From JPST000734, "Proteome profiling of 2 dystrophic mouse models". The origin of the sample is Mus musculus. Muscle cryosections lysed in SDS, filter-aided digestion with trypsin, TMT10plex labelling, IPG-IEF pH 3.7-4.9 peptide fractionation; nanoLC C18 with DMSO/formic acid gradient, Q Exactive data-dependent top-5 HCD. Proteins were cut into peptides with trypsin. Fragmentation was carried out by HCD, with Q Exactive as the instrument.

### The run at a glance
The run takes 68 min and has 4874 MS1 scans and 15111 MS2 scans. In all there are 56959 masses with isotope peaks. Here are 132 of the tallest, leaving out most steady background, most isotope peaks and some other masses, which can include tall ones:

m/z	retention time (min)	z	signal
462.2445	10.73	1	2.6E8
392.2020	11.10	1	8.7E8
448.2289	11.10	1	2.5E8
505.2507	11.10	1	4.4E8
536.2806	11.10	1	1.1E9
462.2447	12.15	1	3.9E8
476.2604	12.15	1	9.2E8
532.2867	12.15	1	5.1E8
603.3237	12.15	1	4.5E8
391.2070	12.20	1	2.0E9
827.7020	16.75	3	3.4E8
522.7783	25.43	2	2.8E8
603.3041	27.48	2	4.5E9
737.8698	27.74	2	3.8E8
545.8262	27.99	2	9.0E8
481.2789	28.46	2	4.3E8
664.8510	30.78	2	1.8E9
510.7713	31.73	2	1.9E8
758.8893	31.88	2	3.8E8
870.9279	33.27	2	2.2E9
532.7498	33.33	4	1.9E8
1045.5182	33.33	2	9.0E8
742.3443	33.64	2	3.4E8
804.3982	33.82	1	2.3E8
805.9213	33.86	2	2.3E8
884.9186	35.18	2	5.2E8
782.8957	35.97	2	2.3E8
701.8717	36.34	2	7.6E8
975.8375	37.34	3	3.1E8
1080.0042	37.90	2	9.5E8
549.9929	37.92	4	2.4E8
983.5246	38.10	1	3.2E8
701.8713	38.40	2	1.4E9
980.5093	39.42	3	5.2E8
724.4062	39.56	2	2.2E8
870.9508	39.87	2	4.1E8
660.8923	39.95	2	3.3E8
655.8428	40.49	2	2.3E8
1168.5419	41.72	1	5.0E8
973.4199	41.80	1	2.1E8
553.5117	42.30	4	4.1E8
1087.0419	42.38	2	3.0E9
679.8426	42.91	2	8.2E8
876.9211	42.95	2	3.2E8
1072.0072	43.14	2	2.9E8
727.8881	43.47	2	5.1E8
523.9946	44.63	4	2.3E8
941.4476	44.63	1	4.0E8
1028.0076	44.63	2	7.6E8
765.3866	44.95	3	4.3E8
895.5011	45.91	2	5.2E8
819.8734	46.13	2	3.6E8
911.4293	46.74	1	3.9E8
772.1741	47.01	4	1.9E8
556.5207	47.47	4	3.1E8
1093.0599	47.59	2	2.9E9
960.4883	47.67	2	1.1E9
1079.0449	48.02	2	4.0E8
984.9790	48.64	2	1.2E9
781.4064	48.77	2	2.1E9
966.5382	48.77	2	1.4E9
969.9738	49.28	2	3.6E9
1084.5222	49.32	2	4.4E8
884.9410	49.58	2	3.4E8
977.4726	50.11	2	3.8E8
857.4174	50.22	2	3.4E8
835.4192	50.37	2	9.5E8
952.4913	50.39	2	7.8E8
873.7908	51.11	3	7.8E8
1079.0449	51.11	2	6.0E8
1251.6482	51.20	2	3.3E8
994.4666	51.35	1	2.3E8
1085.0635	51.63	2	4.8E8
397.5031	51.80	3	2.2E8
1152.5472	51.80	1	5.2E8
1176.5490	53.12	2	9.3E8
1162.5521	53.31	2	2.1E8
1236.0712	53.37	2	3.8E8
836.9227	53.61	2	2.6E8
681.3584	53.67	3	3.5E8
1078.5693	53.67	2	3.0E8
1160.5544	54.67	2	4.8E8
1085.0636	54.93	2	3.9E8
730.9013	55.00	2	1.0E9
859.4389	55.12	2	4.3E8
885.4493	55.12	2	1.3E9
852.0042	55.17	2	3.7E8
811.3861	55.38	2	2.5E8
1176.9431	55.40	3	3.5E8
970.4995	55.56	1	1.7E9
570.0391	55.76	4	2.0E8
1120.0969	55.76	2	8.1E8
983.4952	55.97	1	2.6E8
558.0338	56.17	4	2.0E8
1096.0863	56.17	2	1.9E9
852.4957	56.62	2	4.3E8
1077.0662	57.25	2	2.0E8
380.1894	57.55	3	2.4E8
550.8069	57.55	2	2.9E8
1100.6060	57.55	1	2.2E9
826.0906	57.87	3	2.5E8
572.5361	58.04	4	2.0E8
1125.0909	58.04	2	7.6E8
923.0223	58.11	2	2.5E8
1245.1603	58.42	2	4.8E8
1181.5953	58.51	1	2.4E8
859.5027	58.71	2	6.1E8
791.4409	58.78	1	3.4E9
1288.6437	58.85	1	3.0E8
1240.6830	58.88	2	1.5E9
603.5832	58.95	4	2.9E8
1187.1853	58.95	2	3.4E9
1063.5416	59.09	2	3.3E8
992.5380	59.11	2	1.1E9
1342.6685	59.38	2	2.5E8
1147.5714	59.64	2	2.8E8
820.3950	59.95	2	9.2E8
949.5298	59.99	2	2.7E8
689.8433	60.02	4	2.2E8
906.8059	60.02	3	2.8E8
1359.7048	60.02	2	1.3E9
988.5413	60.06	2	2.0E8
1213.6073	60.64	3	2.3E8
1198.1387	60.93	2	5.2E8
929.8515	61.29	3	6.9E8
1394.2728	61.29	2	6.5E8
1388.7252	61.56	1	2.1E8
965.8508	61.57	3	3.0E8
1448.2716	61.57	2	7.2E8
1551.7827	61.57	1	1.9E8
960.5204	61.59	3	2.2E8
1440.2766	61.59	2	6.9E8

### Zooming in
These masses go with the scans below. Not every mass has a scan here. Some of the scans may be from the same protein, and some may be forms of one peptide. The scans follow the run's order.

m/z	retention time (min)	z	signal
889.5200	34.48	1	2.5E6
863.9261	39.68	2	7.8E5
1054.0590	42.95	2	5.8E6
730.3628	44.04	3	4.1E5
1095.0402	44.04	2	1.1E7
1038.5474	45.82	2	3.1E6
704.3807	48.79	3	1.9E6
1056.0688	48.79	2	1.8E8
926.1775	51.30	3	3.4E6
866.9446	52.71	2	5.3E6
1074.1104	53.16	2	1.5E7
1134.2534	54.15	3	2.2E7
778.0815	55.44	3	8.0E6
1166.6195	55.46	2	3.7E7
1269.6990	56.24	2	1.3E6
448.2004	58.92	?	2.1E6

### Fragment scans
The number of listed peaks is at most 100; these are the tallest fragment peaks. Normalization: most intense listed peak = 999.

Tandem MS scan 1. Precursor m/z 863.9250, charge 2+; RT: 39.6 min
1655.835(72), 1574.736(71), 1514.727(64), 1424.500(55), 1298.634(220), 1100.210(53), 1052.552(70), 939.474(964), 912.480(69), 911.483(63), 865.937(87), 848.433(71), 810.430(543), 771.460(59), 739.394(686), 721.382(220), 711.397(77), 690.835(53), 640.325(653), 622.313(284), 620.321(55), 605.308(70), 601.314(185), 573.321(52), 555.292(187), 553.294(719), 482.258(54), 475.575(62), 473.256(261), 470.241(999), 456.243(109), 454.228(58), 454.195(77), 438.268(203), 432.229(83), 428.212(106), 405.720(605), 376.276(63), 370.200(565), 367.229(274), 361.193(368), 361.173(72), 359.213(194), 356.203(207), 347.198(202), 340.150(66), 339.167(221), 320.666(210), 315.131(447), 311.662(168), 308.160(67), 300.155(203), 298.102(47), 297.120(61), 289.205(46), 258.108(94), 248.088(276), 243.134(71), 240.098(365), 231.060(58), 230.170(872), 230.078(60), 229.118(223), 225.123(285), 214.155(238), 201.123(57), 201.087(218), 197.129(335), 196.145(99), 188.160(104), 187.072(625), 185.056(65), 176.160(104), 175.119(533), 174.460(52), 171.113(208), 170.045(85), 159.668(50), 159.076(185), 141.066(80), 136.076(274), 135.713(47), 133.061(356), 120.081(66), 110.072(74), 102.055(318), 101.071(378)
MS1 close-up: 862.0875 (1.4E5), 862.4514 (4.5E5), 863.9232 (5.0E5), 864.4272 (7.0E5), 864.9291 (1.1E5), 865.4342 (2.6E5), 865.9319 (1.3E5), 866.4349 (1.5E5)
Peak labels: 133.061 [y1]; 248.088 [y2]; 361.173 [y3]; 367.229 [b1]; 438.268 [b2]; 553.294 [b3]; 640.325 [b4]; 739.394 [b5]; 810.430 [b6]; 939.474 [b7]; 470.241 [b7(2+)]; 1052.552 [b8]; 555.292 [b9(2+)]; 230.078 [y2-H2O]; 231.060 [y2-NH3]; 622.313 [b4-H2O]; 721.382 [b5-H2O]; 711.397 [a5]; 911.483 [a7]; 297.120 [int. GEQ-H2O]; 300.155 [int. VAE]; 315.131 [int. GEQ]; 428.212 [int. LGEQ]; 101.071 [imm Q]; 102.055 [imm E]; 110.072 [imm H]; 230.170 [whole tag]; 912.480 [a7 isotope]
Interpretation: [TMT6plex]-HADSVAELGEQIDN
Confidence: 99%
Source protein: Myosin-4 (Myh4, Q5SX39) (or a close relative)

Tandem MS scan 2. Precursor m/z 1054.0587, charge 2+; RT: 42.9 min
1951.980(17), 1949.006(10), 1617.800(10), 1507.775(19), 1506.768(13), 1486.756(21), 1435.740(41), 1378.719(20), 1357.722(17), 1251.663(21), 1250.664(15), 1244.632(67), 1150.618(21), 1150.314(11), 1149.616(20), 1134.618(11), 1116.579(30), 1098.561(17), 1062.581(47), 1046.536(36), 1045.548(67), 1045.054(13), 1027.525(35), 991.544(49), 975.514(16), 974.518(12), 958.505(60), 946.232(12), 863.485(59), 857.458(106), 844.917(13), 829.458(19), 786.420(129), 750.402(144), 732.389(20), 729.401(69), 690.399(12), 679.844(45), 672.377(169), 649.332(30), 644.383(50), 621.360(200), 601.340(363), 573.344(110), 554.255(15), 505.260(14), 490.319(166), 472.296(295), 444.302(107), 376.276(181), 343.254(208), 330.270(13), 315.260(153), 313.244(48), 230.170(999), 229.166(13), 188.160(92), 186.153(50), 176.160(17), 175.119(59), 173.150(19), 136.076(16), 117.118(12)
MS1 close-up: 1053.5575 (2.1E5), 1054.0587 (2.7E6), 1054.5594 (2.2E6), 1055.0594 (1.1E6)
Peak labels: 376.276 [y1]; 490.319 [y2]; 621.360 [y3]; 750.402 [y4]; 863.485 [y5]; 991.544 [y6]; 1062.581 [y7]; 1149.616 [y8]; 1250.664 [y9]; 1378.719 [y11]; 1435.740 [y12]; 1506.768 [y13]; 343.254 [b1]; 472.296 [b2]; 601.340 [b3]; 672.377 [b4]; 729.401 [b5]; 786.420 [b6]; 857.458 [b7]; 958.505 [b8]; 1116.579 [b10]; 1244.632 [b11]; 1357.722 [b12]; 1486.756 [b13]; 1617.800 [b14]; 732.389 [y4-H2O]; 974.518 [y6-NH3]; 1027.525 [b9-H2O]; 1098.561 [b10-H2O]; 315.260 [a1]; 444.302 [a2]; 573.344 [a3]; 644.383 [a4]; 829.458 [a7]; 1045.054 [prec-H2O(2+)]; 230.170 [whole tag]; 1150.618 [y8 isotope]; 1251.663 [y9 isotope]; 1507.775 [y13 isotope]
Interpretation: [TMT6plex]-LEEAGGATSAQIEMNK[TMT6plex]
Confidence: 99%
Source protein: Myosin-4 (Myh4, Q5SX39) (or a close relative)

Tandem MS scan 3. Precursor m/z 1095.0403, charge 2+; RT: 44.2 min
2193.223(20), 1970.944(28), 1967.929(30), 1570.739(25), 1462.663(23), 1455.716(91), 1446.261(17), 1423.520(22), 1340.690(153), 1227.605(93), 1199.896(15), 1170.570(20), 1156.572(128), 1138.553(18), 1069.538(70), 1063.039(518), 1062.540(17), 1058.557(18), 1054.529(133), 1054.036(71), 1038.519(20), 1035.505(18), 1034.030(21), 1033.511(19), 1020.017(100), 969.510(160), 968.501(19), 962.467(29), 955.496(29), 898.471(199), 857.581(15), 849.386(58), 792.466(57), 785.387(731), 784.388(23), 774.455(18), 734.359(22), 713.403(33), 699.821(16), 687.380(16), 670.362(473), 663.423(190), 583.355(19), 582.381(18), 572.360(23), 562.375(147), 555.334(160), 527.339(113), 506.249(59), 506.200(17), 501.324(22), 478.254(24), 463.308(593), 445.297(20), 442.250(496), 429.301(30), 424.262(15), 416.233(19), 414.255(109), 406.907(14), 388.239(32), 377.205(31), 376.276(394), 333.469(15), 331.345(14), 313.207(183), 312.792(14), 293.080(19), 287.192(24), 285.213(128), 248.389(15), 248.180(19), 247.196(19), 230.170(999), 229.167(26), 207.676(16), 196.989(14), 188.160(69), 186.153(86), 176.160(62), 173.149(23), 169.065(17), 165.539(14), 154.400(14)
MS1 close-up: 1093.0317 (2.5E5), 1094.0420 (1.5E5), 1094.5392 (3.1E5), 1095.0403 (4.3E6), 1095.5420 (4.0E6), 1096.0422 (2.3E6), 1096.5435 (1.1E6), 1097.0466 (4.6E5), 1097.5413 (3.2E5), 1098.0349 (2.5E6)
Peak labels: 376.276 [y1]; 463.308 [y2]; 562.375 [y3]; 663.423 [y4]; 792.466 [y5]; 955.496 [y6]; 1069.538 [y7]; 1156.572 [y8]; 1227.605 [y9]; 1340.690 [y10]; 1455.716 [y11]; 1570.739 [y12]; 377.205 [b1]; 506.249 [b2]; 734.359 [b4]; 849.386 [b5]; 962.467 [b6]; 1033.511 [b7]; 445.297 [y2-H2O]; 774.455 [y5-H2O]; 1138.553 [y8-H2O]; 442.250 [b2-CH4SO]; 555.334 [b3-CH4SO]; 670.362 [b4-CH4SO]; 785.387 [b5-CH4SO]; 898.471 [b6-CH4SO]; 969.510 [b7-CH4SO]; 1462.663 [b11-CH4SO]; 478.254 [a2]; 1063.039 [prec-CH4SO(2+)]; 230.170 [whole tag]
Interpretation: [TMT6plex]-M[Oxidation]EIDDLASNM[Dioxidation]ETVSK[TMT6plex]
Confidence: 90%
Source protein: Myosin-4 (Myh4, Q5SX39)

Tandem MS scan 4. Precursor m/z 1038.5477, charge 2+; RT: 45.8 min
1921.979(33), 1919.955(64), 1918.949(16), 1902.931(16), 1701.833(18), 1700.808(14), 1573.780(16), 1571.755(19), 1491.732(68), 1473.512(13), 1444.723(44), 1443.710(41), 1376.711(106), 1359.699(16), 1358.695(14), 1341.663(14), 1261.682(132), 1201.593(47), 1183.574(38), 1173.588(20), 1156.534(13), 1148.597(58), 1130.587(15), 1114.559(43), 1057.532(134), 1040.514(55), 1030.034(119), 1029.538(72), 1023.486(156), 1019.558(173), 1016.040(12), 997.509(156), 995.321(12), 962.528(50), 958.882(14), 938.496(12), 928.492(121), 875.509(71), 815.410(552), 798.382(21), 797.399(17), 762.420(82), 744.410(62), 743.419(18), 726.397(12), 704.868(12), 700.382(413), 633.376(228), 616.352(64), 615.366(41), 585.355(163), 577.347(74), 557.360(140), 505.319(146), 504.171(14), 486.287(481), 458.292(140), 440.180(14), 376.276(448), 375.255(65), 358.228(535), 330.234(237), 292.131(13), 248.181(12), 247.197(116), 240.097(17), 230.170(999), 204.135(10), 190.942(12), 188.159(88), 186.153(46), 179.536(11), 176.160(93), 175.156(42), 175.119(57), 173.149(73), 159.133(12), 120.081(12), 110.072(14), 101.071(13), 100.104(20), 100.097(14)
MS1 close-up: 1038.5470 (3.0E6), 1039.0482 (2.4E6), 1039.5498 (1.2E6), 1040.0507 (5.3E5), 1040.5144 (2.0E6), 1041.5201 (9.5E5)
Peak labels: 376.276 [y1]; 505.319 [y2]; 633.376 [y3]; 762.420 [y4]; 875.509 [y5]; 962.528 [y6]; 1019.558 [y7]; 1148.597 [y8]; 1261.682 [y9]; 1376.711 [y10]; 1491.732 [y11]; 358.228 [b1]; 486.287 [b2]; 585.355 [b3]; 700.382 [b4]; 815.410 [b5]; 928.492 [b6]; 1057.532 [b7]; 1114.559 [b8]; 1201.593 [b9]; 1443.710 [b11]; 1700.808 [b13]; 615.366 [y3-H2O]; 616.352 [y3-NH3]; 744.410 [y4-H2O]; 1130.587 [y8-H2O]; 1358.695 [y10-H2O]; 1573.780 [y12-NH3]; 1701.833 [y13-NH3]; 797.399 [b5-H2O]; 798.382 [b5-NH3]; 1040.514 [b7-NH3]; 1183.574 [b9-H2O]; 330.234 [a1]; 458.292 [a2]; 557.360 [a3]; 1173.588 [a9]; 1029.538 [prec-H2O(2+)]; 1030.034 [prec-NH3(2+)]; 101.071 [imm Q]; 230.170 [whole tag]; 1359.699 [y10-H2O isotope]; 1444.723 [b11 isotope]
Interpretation: [TMT6plex]-QQVDDLEGSLEQEK[TMT6plex]
Confidence: 99%
Source protein: Myosin-4 (Myh4, Q5SX39) (or a close relative)

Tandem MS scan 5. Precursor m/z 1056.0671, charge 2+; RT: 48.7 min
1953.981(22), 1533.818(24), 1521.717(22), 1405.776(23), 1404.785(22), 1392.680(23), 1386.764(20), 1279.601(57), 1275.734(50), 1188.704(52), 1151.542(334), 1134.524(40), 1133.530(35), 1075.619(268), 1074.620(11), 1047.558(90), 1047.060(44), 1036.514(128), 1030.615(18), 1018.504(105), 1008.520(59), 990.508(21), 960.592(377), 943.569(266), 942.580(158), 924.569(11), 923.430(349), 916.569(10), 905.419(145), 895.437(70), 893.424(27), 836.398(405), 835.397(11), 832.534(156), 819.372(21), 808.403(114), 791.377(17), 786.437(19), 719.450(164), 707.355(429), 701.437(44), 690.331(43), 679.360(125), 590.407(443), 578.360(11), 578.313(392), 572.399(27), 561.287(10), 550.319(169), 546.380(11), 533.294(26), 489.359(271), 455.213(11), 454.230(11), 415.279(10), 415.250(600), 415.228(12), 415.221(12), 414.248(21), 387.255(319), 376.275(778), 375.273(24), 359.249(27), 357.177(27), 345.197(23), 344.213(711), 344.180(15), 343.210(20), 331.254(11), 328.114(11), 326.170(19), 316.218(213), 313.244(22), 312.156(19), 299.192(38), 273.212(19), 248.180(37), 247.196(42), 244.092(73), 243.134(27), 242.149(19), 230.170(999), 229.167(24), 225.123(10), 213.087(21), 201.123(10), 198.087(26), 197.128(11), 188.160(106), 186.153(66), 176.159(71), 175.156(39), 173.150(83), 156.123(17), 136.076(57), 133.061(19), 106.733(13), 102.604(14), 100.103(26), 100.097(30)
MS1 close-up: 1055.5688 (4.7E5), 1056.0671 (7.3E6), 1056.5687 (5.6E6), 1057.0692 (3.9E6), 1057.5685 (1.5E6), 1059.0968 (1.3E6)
Peak labels: 376.275 [y1]; 489.359 [y2]; 590.407 [y3]; 719.450 [y4]; 832.534 [y5]; 960.592 [y6]; 1075.619 [y7]; 1188.704 [y8]; 1275.734 [y9]; 1404.785 [y10]; 1533.818 [y11]; 344.213 [b1]; 415.250 [b2]; 578.313 [b3]; 707.355 [b4]; 836.398 [b5]; 923.430 [b6]; 1036.514 [b7]; 1151.542 [b8]; 1279.601 [b9]; 1392.680 [b10]; 1521.717 [b11]; 359.249 [y1-NH3]; 572.399 [y3-H2O]; 701.437 [y4-H2O]; 942.580 [y6-H2O]; 943.569 [y6-NH3]; 1386.764 [y10-H2O]; 561.287 [b3-NH3]; 690.331 [b4-NH3]; 819.372 [b5-NH3]; 905.419 [b6-H2O]; 1018.504 [b7-H2O]; 1133.530 [b8-H2O]; 1134.524 [b8-NH3]; 316.218 [a1]; 387.255 [a2]; 550.319 [a3]; 679.360 [a4]; 808.403 [a5]; 895.437 [a6]; 1008.520 [a7]; 1047.060 [prec-H2O(2+)]; 1047.558 [prec-NH3(2+)]; 201.123 [int. SL]; 225.123 [int. LE-H2O]; 242.149 [int. QL]; 243.134 [int. LE]; 244.092 [int. DQ]; 326.170 [int. LET-H2O]; 344.180 [int. LET]; 357.177 [int. LDQ]; 136.076 [imm Y]; 230.170 [whole tag]; 1405.776 [y10 isotope]
Interpretation: [TMT6plex]-NAYEESLDQLETLK[TMT6plex]
Confidence: 99%
Source protein: Myosin-4 (Myh4, Q5SX39) (or a close relative)

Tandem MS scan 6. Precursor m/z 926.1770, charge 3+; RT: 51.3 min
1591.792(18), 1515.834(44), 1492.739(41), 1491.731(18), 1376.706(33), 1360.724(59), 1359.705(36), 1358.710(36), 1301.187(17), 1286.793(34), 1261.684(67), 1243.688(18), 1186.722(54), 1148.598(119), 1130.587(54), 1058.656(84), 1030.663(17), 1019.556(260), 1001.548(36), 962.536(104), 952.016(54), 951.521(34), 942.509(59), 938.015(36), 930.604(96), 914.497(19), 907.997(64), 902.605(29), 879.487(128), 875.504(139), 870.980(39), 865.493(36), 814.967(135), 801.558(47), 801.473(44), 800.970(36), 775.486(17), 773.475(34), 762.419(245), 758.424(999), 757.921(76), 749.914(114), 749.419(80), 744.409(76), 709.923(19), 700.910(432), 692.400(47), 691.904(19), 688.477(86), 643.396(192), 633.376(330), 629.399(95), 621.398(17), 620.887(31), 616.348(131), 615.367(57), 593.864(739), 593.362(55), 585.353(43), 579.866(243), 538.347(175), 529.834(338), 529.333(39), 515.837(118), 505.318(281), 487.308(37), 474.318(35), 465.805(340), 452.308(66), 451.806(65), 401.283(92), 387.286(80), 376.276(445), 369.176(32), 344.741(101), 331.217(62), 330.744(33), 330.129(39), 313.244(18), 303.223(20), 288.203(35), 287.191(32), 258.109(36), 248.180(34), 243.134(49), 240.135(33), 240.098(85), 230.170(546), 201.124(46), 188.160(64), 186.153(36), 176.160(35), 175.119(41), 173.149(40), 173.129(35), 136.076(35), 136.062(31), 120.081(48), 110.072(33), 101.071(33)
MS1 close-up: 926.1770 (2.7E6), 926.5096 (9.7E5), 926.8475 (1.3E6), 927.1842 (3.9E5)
Against scan 4, this peptide measures about 700.43 Da heavier. Recurring here: scan 4's y4, y5, y6, y7, y8, y9, y10 and y11. Shifted by that mass: scan 4's b1 to 1058.656 (b5 here), b2 to 1186.722 (b6 here), b5 to 1515.834 (b9 here).
Peak labels: 376.276 [y1]; 505.318 [y2]; 633.376 [y3]; 762.419 [y4]; 875.504 [y5]; 962.536 [y6]; 1019.556 [y7]; 1148.598 [y8]; 1261.684 [y9]; 1376.706 [y10]; 1491.731 [y11]; 331.217 [b1]; 688.477 [b2]; 344.741 [b2(2+)]; 801.558 [b3]; 401.283 [b3(2+)]; 930.604 [b4]; 465.805 [b4(2+)]; 1058.656 [b5]; 529.834 [b5(2+)]; 1186.722 [b6]; 593.864 [b6(2+)]; 643.396 [b7(2+)]; 700.910 [b8(2+)]; 1515.834 [b9]; 758.424 [b9(2+)]; 814.967 [b10(2+)]; 879.487 [b11(2+)]; 907.997 [b12(2+)]; 951.521 [b13(2+)]; 487.308 [y2-H2O]; 615.367 [y3-H2O]; 616.348 [y3-NH3]; 744.409 [y4-H2O]; 1001.548 [y7-H2O]; 1130.587 [y8-H2O]; 1358.710 [y10-H2O]; 585.353 [b6-NH3(2+)]; 691.904 [b8-H2O(2+)]; 692.400 [b8-NH3(2+)]; 749.419 [b9-H2O(2+)]; 749.914 [b9-NH3(2+)]; 870.980 [b11-NH3(2+)]; 942.509 [b13-H2O(2+)]; 303.223 [a1]; 902.605 [a4]; 1030.663 [a5]; 173.129 [int. SL-CO]; 201.124 [int. SL]; 240.098 [int. EQ-H2O]; 243.134 [int. LE]; 258.109 [int. EQ]; 330.129 [int. VDD]; 101.071 [imm Q]; 230.170 [whole tag]; 952.016 [b13(2+) isotope]; 1359.705 [y10-H2O isotope]
Interpretation: [TMT6plex]-TK[TMT6plex]LEQQVDDLEGSLEQEK[TMT6plex]
Confidence: 99%
Source protein: Myosin-4 (Myh4, Q5SX39) (or a close relative)

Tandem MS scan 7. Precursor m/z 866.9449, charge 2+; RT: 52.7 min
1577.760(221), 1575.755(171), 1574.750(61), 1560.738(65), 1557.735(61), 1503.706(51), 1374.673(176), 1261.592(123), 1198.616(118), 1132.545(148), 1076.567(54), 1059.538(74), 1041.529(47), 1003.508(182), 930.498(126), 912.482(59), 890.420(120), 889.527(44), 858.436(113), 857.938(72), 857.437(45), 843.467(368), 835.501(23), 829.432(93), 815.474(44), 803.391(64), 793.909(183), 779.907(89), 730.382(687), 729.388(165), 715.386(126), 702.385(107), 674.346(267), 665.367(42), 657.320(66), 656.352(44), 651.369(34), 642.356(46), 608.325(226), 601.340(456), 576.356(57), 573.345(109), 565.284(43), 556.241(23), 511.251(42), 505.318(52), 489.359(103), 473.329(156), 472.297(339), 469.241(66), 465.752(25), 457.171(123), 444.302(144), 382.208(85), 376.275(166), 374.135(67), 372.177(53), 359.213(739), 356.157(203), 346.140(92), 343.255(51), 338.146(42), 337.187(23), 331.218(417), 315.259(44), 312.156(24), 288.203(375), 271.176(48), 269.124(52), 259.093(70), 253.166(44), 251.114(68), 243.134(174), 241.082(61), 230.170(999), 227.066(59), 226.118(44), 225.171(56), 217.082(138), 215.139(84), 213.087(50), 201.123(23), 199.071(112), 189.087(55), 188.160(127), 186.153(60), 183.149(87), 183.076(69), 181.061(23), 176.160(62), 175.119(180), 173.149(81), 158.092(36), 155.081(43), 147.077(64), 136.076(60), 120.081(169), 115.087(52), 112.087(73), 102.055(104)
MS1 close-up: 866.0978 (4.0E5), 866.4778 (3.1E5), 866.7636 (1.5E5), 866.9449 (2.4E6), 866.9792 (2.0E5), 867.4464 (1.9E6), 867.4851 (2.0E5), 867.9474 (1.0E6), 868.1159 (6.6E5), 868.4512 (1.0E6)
Peak labels: 147.077 [y2]; 674.346 [y6]; 803.391 [y7]; 890.420 [y8]; 1003.508 [y9]; 1132.545 [y10]; 1261.592 [y11]; 1374.673 [y12]; 359.213 [b1]; 472.297 [b2]; 601.340 [b3]; 730.382 [b4]; 843.467 [b5]; 930.498 [b6]; 1059.538 [b7]; 608.325 [b8(2+)]; 729.388 [b10(2+)]; 793.909 [b11(2+)]; 829.432 [b12(2+)]; 657.320 [y6-NH3]; 912.482 [b6-H2O]; 1041.529 [b7-H2O]; 1198.616 [b8-NH3]; 656.352 [b9-NH3(2+)]; 331.218 [a1]; 444.302 [a2]; 573.345 [a3]; 702.385 [a4]; 815.474 [a5]; 857.938 [prec-H2O(2+)]; 858.436 [prec-NH3(2+)]; 189.087 [int. SE-CO]; 199.071 [int. SE-H2O]; 201.123 [int. LS]; 215.139 [int. LE-CO]; 217.082 [int. SE]; 241.082 [int. EE-H2O]; 243.134 [int. LE]; 259.093 [int. EE]; 372.177 [int. LEE]; 102.055 [imm E]; 112.087 [imm R-NH3]; 230.170 [whole tag]
Interpretation: [TMT6plex]-ELEELSERLEEAG
Confidence: 50%
Alternative assignments: [TMT6plex]-ELEEISERLEEAG, probability 50%
Source protein: Myosin-4 (Myh4, Q5SX39) (or a close relative)

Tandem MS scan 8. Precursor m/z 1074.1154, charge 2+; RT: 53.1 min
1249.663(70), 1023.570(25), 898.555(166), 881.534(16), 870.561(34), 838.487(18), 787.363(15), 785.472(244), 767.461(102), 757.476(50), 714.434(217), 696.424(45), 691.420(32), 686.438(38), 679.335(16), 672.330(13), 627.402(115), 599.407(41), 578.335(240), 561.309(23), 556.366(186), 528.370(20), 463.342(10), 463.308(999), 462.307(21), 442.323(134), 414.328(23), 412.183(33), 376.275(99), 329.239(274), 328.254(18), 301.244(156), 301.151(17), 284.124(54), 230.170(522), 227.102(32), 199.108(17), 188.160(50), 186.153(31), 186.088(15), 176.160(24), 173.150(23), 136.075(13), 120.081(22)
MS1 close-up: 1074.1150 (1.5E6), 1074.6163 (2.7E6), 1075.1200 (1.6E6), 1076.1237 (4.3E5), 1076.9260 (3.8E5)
Peak labels: 376.275 [y1]; 463.308 [y2]; 578.335 [y3]; 691.420 [y4]; 838.487 [y5]; 1023.570 [y7]; 1249.663 [y9]; 329.239 [b1]; 442.323 [b2]; 556.366 [b3]; 627.402 [b4]; 714.434 [b5]; 785.472 [b6]; 898.555 [b7]; 561.309 [y3-NH3]; 696.424 [b5-H2O]; 767.461 [b6-H2O]; 881.534 [b7-NH3]; 301.244 [a1]; 414.328 [a2]; 528.370 [a3]; 599.407 [a4]; 686.438 [a5]; 757.476 [a6]; 870.561 [a7]; 186.088 [int. NA]; 199.108 [int. PE-CO]; 227.102 [int. PE]; 284.124 [int. PEG]; 412.183 [int. PEGQ]; 120.081 [imm F]; 230.170 [whole tag]
Interpretation: [TMT6plex]-VLNASAIPEGQFIDSK[TMT6plex]
Confidence: 99%
Source protein: Myosin-4 (Myh4, Q5SX39) (or a close relative)

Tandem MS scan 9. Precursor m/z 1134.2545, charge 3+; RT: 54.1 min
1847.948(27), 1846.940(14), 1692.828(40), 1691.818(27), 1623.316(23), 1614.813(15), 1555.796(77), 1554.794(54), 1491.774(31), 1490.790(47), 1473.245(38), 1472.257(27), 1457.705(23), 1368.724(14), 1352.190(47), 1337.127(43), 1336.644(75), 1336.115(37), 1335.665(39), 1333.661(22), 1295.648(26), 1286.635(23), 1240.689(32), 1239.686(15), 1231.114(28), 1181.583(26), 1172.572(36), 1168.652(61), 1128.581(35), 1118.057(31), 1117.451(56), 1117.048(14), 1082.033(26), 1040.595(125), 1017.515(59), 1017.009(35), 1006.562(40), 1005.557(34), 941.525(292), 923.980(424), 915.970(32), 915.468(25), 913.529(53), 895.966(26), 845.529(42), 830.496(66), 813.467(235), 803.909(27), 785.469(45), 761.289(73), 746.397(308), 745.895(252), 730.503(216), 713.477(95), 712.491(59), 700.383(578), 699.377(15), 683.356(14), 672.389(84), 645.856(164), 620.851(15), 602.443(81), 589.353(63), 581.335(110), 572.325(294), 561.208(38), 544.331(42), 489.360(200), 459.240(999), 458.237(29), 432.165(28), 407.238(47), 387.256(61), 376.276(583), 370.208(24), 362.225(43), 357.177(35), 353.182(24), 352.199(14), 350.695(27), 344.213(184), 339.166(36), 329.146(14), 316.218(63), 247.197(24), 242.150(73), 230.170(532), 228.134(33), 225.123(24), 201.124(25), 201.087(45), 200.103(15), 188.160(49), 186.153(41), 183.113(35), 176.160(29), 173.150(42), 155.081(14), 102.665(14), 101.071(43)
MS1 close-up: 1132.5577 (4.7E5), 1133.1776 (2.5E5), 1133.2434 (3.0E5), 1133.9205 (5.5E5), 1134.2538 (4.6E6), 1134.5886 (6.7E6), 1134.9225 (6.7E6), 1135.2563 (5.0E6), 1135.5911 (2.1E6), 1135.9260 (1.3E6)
Peak labels: 376.276 [y1]; 489.360 [y2]; 602.443 [y3]; 730.503 [y4]; 845.529 [y5]; 1005.557 [y6]; 581.335 [y7(2+)]; 645.856 [y8(2+)]; 1490.790 [y10]; 745.895 [y10(2+)]; 1846.940 [y14]; 923.980 [y14(2+)]; 1017.009 [y16(2+)]; 1117.048 [y18(2+)]; 344.213 [b1]; 459.240 [b2]; 572.325 [b3]; 700.383 [b4]; 813.467 [b5]; 941.525 [b6]; 1040.595 [b7]; 1168.652 [b8]; 1239.686 [b9]; 1368.724 [b10]; 1554.794 [b12]; 1336.115 [b22(2+)]; 712.491 [y4-H2O]; 713.477 [y4-NH3]; 915.468 [y14-NH3(2+)]; 1172.572 [y19-NH3(2+)]; 683.356 [b4-NH3]; 316.218 [a1]; 544.331 [a3]; 672.389 [a4]; 785.469 [a5]; 913.529 [a6]; 1128.581 [prec-NH3(3+)]; 200.103 [int. QA]; 201.087 [int. AE]; 228.134 [int. QV]; 242.150 [int. LQ]; 329.146 [int. QAE]; 357.177 [int. DLQ]; 370.208 [int. QLQ]; 432.165 [int. RC[Carbamidomethyl]D]; 561.208 [int. ERC[Carbamidomethyl]D]; 101.071 [imm Q]; 230.170 [whole tag]; 746.397 [y10(2+) isotope]; 915.970 [y14-NH3(2+) isotope]; 1006.562 [y6 isotope]; 1017.515 [y16(2+) isotope]; 1555.796 [b12 isotope]; 1847.948 [y14 isotope]
Interpretation: [TMT6plex]-NDLQLQVQAEADGLADAEERC[Carbamidomethyl]DQLIK[TMT6plex]
Confidence: 99%
Source protein: Myosin-4 (Myh4, Q5SX39)

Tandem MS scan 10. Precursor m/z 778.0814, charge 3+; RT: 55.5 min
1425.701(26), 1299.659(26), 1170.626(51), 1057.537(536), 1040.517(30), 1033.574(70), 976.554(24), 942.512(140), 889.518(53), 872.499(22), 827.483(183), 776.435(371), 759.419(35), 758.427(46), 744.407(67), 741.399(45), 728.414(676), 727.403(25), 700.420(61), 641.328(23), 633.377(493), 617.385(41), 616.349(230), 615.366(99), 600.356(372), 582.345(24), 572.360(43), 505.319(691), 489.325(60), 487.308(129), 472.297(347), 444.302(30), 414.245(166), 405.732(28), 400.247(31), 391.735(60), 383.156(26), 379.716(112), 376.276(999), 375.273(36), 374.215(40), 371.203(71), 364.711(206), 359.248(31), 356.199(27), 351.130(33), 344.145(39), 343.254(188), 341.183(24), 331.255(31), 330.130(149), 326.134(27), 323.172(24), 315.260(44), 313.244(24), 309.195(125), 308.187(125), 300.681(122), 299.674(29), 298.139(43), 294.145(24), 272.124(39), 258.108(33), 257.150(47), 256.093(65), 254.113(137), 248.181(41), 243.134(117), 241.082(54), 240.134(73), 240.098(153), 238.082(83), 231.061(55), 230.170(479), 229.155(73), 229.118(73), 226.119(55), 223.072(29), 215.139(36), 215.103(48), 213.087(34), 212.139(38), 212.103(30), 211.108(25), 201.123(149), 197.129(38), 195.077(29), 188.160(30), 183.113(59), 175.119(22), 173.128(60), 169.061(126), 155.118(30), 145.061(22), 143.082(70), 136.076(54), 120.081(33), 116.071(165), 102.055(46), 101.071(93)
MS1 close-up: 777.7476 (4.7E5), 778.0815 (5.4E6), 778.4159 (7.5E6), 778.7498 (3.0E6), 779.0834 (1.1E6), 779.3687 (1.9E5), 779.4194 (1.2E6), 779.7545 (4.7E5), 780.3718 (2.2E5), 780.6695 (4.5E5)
Against scan 4, this peptide measures about 256.14 Da heavier. The peaks in common include that scan's y1, y2 and y3.
Peak labels: 376.276 [y1]; 505.319 [y2]; 633.377 [y3]; 776.435 [y4]; 889.518 [y5]; 976.554 [y6]; 1033.574 [y7]; 343.254 [b1]; 472.297 [b2]; 600.356 [b3]; 728.414 [b4]; 827.483 [b5]; 942.512 [b6]; 1057.537 [b7]; 1170.626 [b8]; 1299.659 [b9]; 359.248 [y1-NH3]; 487.308 [y2-H2O]; 615.366 [y3-H2O]; 616.349 [y3-NH3]; 308.187 [y3-H2O(2+)]; 758.427 [y4-H2O]; 379.716 [y4-H2O(2+)]; 872.499 [y5-NH3]; 582.345 [b3-H2O]; 1040.517 [b7-NH3]; 1425.701 [b11-H2O]; 315.260 [a1]; 444.302 [a2]; 572.360 [a3]; 700.420 [a4]; 145.061 [int. GS]; 173.128 [int. SL-CO]; 183.113 [int. SL-H2O]; 201.123 [int. SL]; 215.103 [int. VD]; 215.139 [int. LE-CO]; 229.118 [int. DL]; 229.155 [int. LE[Methyl]-CO]; 231.061 [int. DD]; 240.098 [int. EQ-H2O]; 243.134 [int. LE]; 254.113 [int. E[Methyl]Q-H2O]; 257.150 [int. LE[Methyl]]; 258.108 [int. EQ]; 272.124 [int. E[Methyl]Q]; 330.130 [int. VDD]; 344.145 [int. DDL]; 101.071 [imm Q]; 102.055 [imm E]; 230.170 [whole tag]
Interpretation: [TMT6plex]-LEQQVDDLEGSLE[Methyl]QEK[TMT6plex]
Confidence: 90%
Source protein: Myosin-4 (Myh4, Q5SX39) (or a close relative)

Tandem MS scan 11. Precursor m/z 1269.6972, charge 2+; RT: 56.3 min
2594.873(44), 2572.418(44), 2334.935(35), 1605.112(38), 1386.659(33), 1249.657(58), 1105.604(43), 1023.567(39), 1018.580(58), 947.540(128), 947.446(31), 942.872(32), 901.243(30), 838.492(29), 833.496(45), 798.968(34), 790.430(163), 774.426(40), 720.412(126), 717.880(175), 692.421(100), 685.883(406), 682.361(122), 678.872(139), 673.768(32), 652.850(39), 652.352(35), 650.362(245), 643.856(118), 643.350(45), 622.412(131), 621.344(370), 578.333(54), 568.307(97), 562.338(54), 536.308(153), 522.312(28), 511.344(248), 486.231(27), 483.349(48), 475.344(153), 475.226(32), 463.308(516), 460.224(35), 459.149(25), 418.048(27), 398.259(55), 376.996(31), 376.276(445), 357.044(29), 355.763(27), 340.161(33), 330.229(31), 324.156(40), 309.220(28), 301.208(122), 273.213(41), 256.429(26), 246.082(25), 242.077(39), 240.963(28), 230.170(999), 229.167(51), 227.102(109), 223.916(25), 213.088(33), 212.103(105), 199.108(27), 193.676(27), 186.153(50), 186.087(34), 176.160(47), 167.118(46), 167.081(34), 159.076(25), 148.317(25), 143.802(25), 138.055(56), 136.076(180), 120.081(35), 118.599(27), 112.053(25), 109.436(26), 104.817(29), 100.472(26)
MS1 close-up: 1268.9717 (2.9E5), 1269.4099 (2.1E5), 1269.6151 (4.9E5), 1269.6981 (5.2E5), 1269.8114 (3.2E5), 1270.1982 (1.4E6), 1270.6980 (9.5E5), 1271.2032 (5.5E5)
Relative to scan 8, the neutral mass is about 391.16 Da heavier. The peaks in common include that scan's y1, y2, y3, y5, y7 and y9. Shifted by that mass: that scan's b1 to 720.412 (b3 here), b2 to 833.496 (b4 here), b3 to 947.540 (b5 here), b4 to 1018.580 (b6 here), b5 to 1105.604 (b7 here).
Peak labels: 376.276 [y1]; 463.308 [y2]; 578.333 [y3]; 838.492 [y5]; 1023.567 [y7]; 1249.657 [y9]; 621.344 [b2]; 720.412 [b3]; 833.496 [b4]; 947.540 [b5]; 1018.580 [b6]; 1105.604 [b7]; 692.421 [a3]; 120.081 [imm F]; 136.076 [imm Y]; 230.170 [whole tag]
Interpretation: [TMT6plex]-YK[Succinyl]VLNASAIPEGQFIDSK[TMT6plex]
Confidence: 90%
Source protein: Myosin-4 (Myh4, Q5SX39) (or a close relative)

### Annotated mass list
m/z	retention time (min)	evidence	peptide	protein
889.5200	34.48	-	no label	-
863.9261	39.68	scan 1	[TMT6plex]-HADSVAELGEQIDN	Myh4 (or a close relative)
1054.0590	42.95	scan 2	[TMT6plex]-LEEAGGATSAQIEMNK[TMT6plex]	Myh4 (or a close relative)
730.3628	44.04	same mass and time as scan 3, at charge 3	[TMT6plex]-M[Oxidation]EIDDLASNM[Dioxidation]ETVSK[TMT6plex]	Myh4
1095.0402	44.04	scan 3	[TMT6plex]-M[Oxidation]EIDDLASNM[Dioxidation]ETVSK[TMT6plex]	Myh4
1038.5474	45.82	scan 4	[TMT6plex]-QQVDDLEGSLEQEK[TMT6plex]	Myh4 (or a close relative)
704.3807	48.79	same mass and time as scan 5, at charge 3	[TMT6plex]-NAYEESLDQLETLK[TMT6plex]	Myh4 (or a close relative)
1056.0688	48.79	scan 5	[TMT6plex]-NAYEESLDQLETLK[TMT6plex]	Myh4 (or a close relative)
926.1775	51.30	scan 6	[TMT6plex]-TK[TMT6plex]LEQQVDDLEGSLEQEK[TMT6plex]	Myh4 (or a close relative)
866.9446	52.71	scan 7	[TMT6plex]-ELEELSERLEEAG (I or L uncertain)	Myh4 (or a close relative)
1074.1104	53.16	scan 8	[TMT6plex]-VLNASAIPEGQFIDSK[TMT6plex]	Myh4 (or a close relative)
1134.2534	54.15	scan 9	[TMT6plex]-NDLQLQVQAEADGLADAEERC[Carbamidomethyl]DQLIK[TMT6plex]	Myh4
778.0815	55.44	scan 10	[TMT6plex]-LEQQVDDLEGSLE[Methyl]QEK[TMT6plex]	Myh4 (or a close relative)
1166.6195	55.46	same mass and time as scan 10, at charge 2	[TMT6plex]-LEQQVDDLEGSLE[Methyl]QEK[TMT6plex]	Myh4 (or a close relative)
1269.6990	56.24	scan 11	[TMT6plex]-YK[Succinyl]VLNASAIPEGQFIDSK[TMT6plex]	Myh4 (or a close relative)
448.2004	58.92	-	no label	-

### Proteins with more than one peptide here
- Scans 1, 2, 3, 4, 5, 6, 7, 8, 9, 10 and 11: 11 peptides of Myosin-4 (Myh4, Q5SX39). These scans cover residues 726-743, 889-914, 1029-1046, 1146-1169, 1200-1213, 1230-1244 and 1490-1503 of its 1939 residues. 9 of the peptides could also come from a close relative.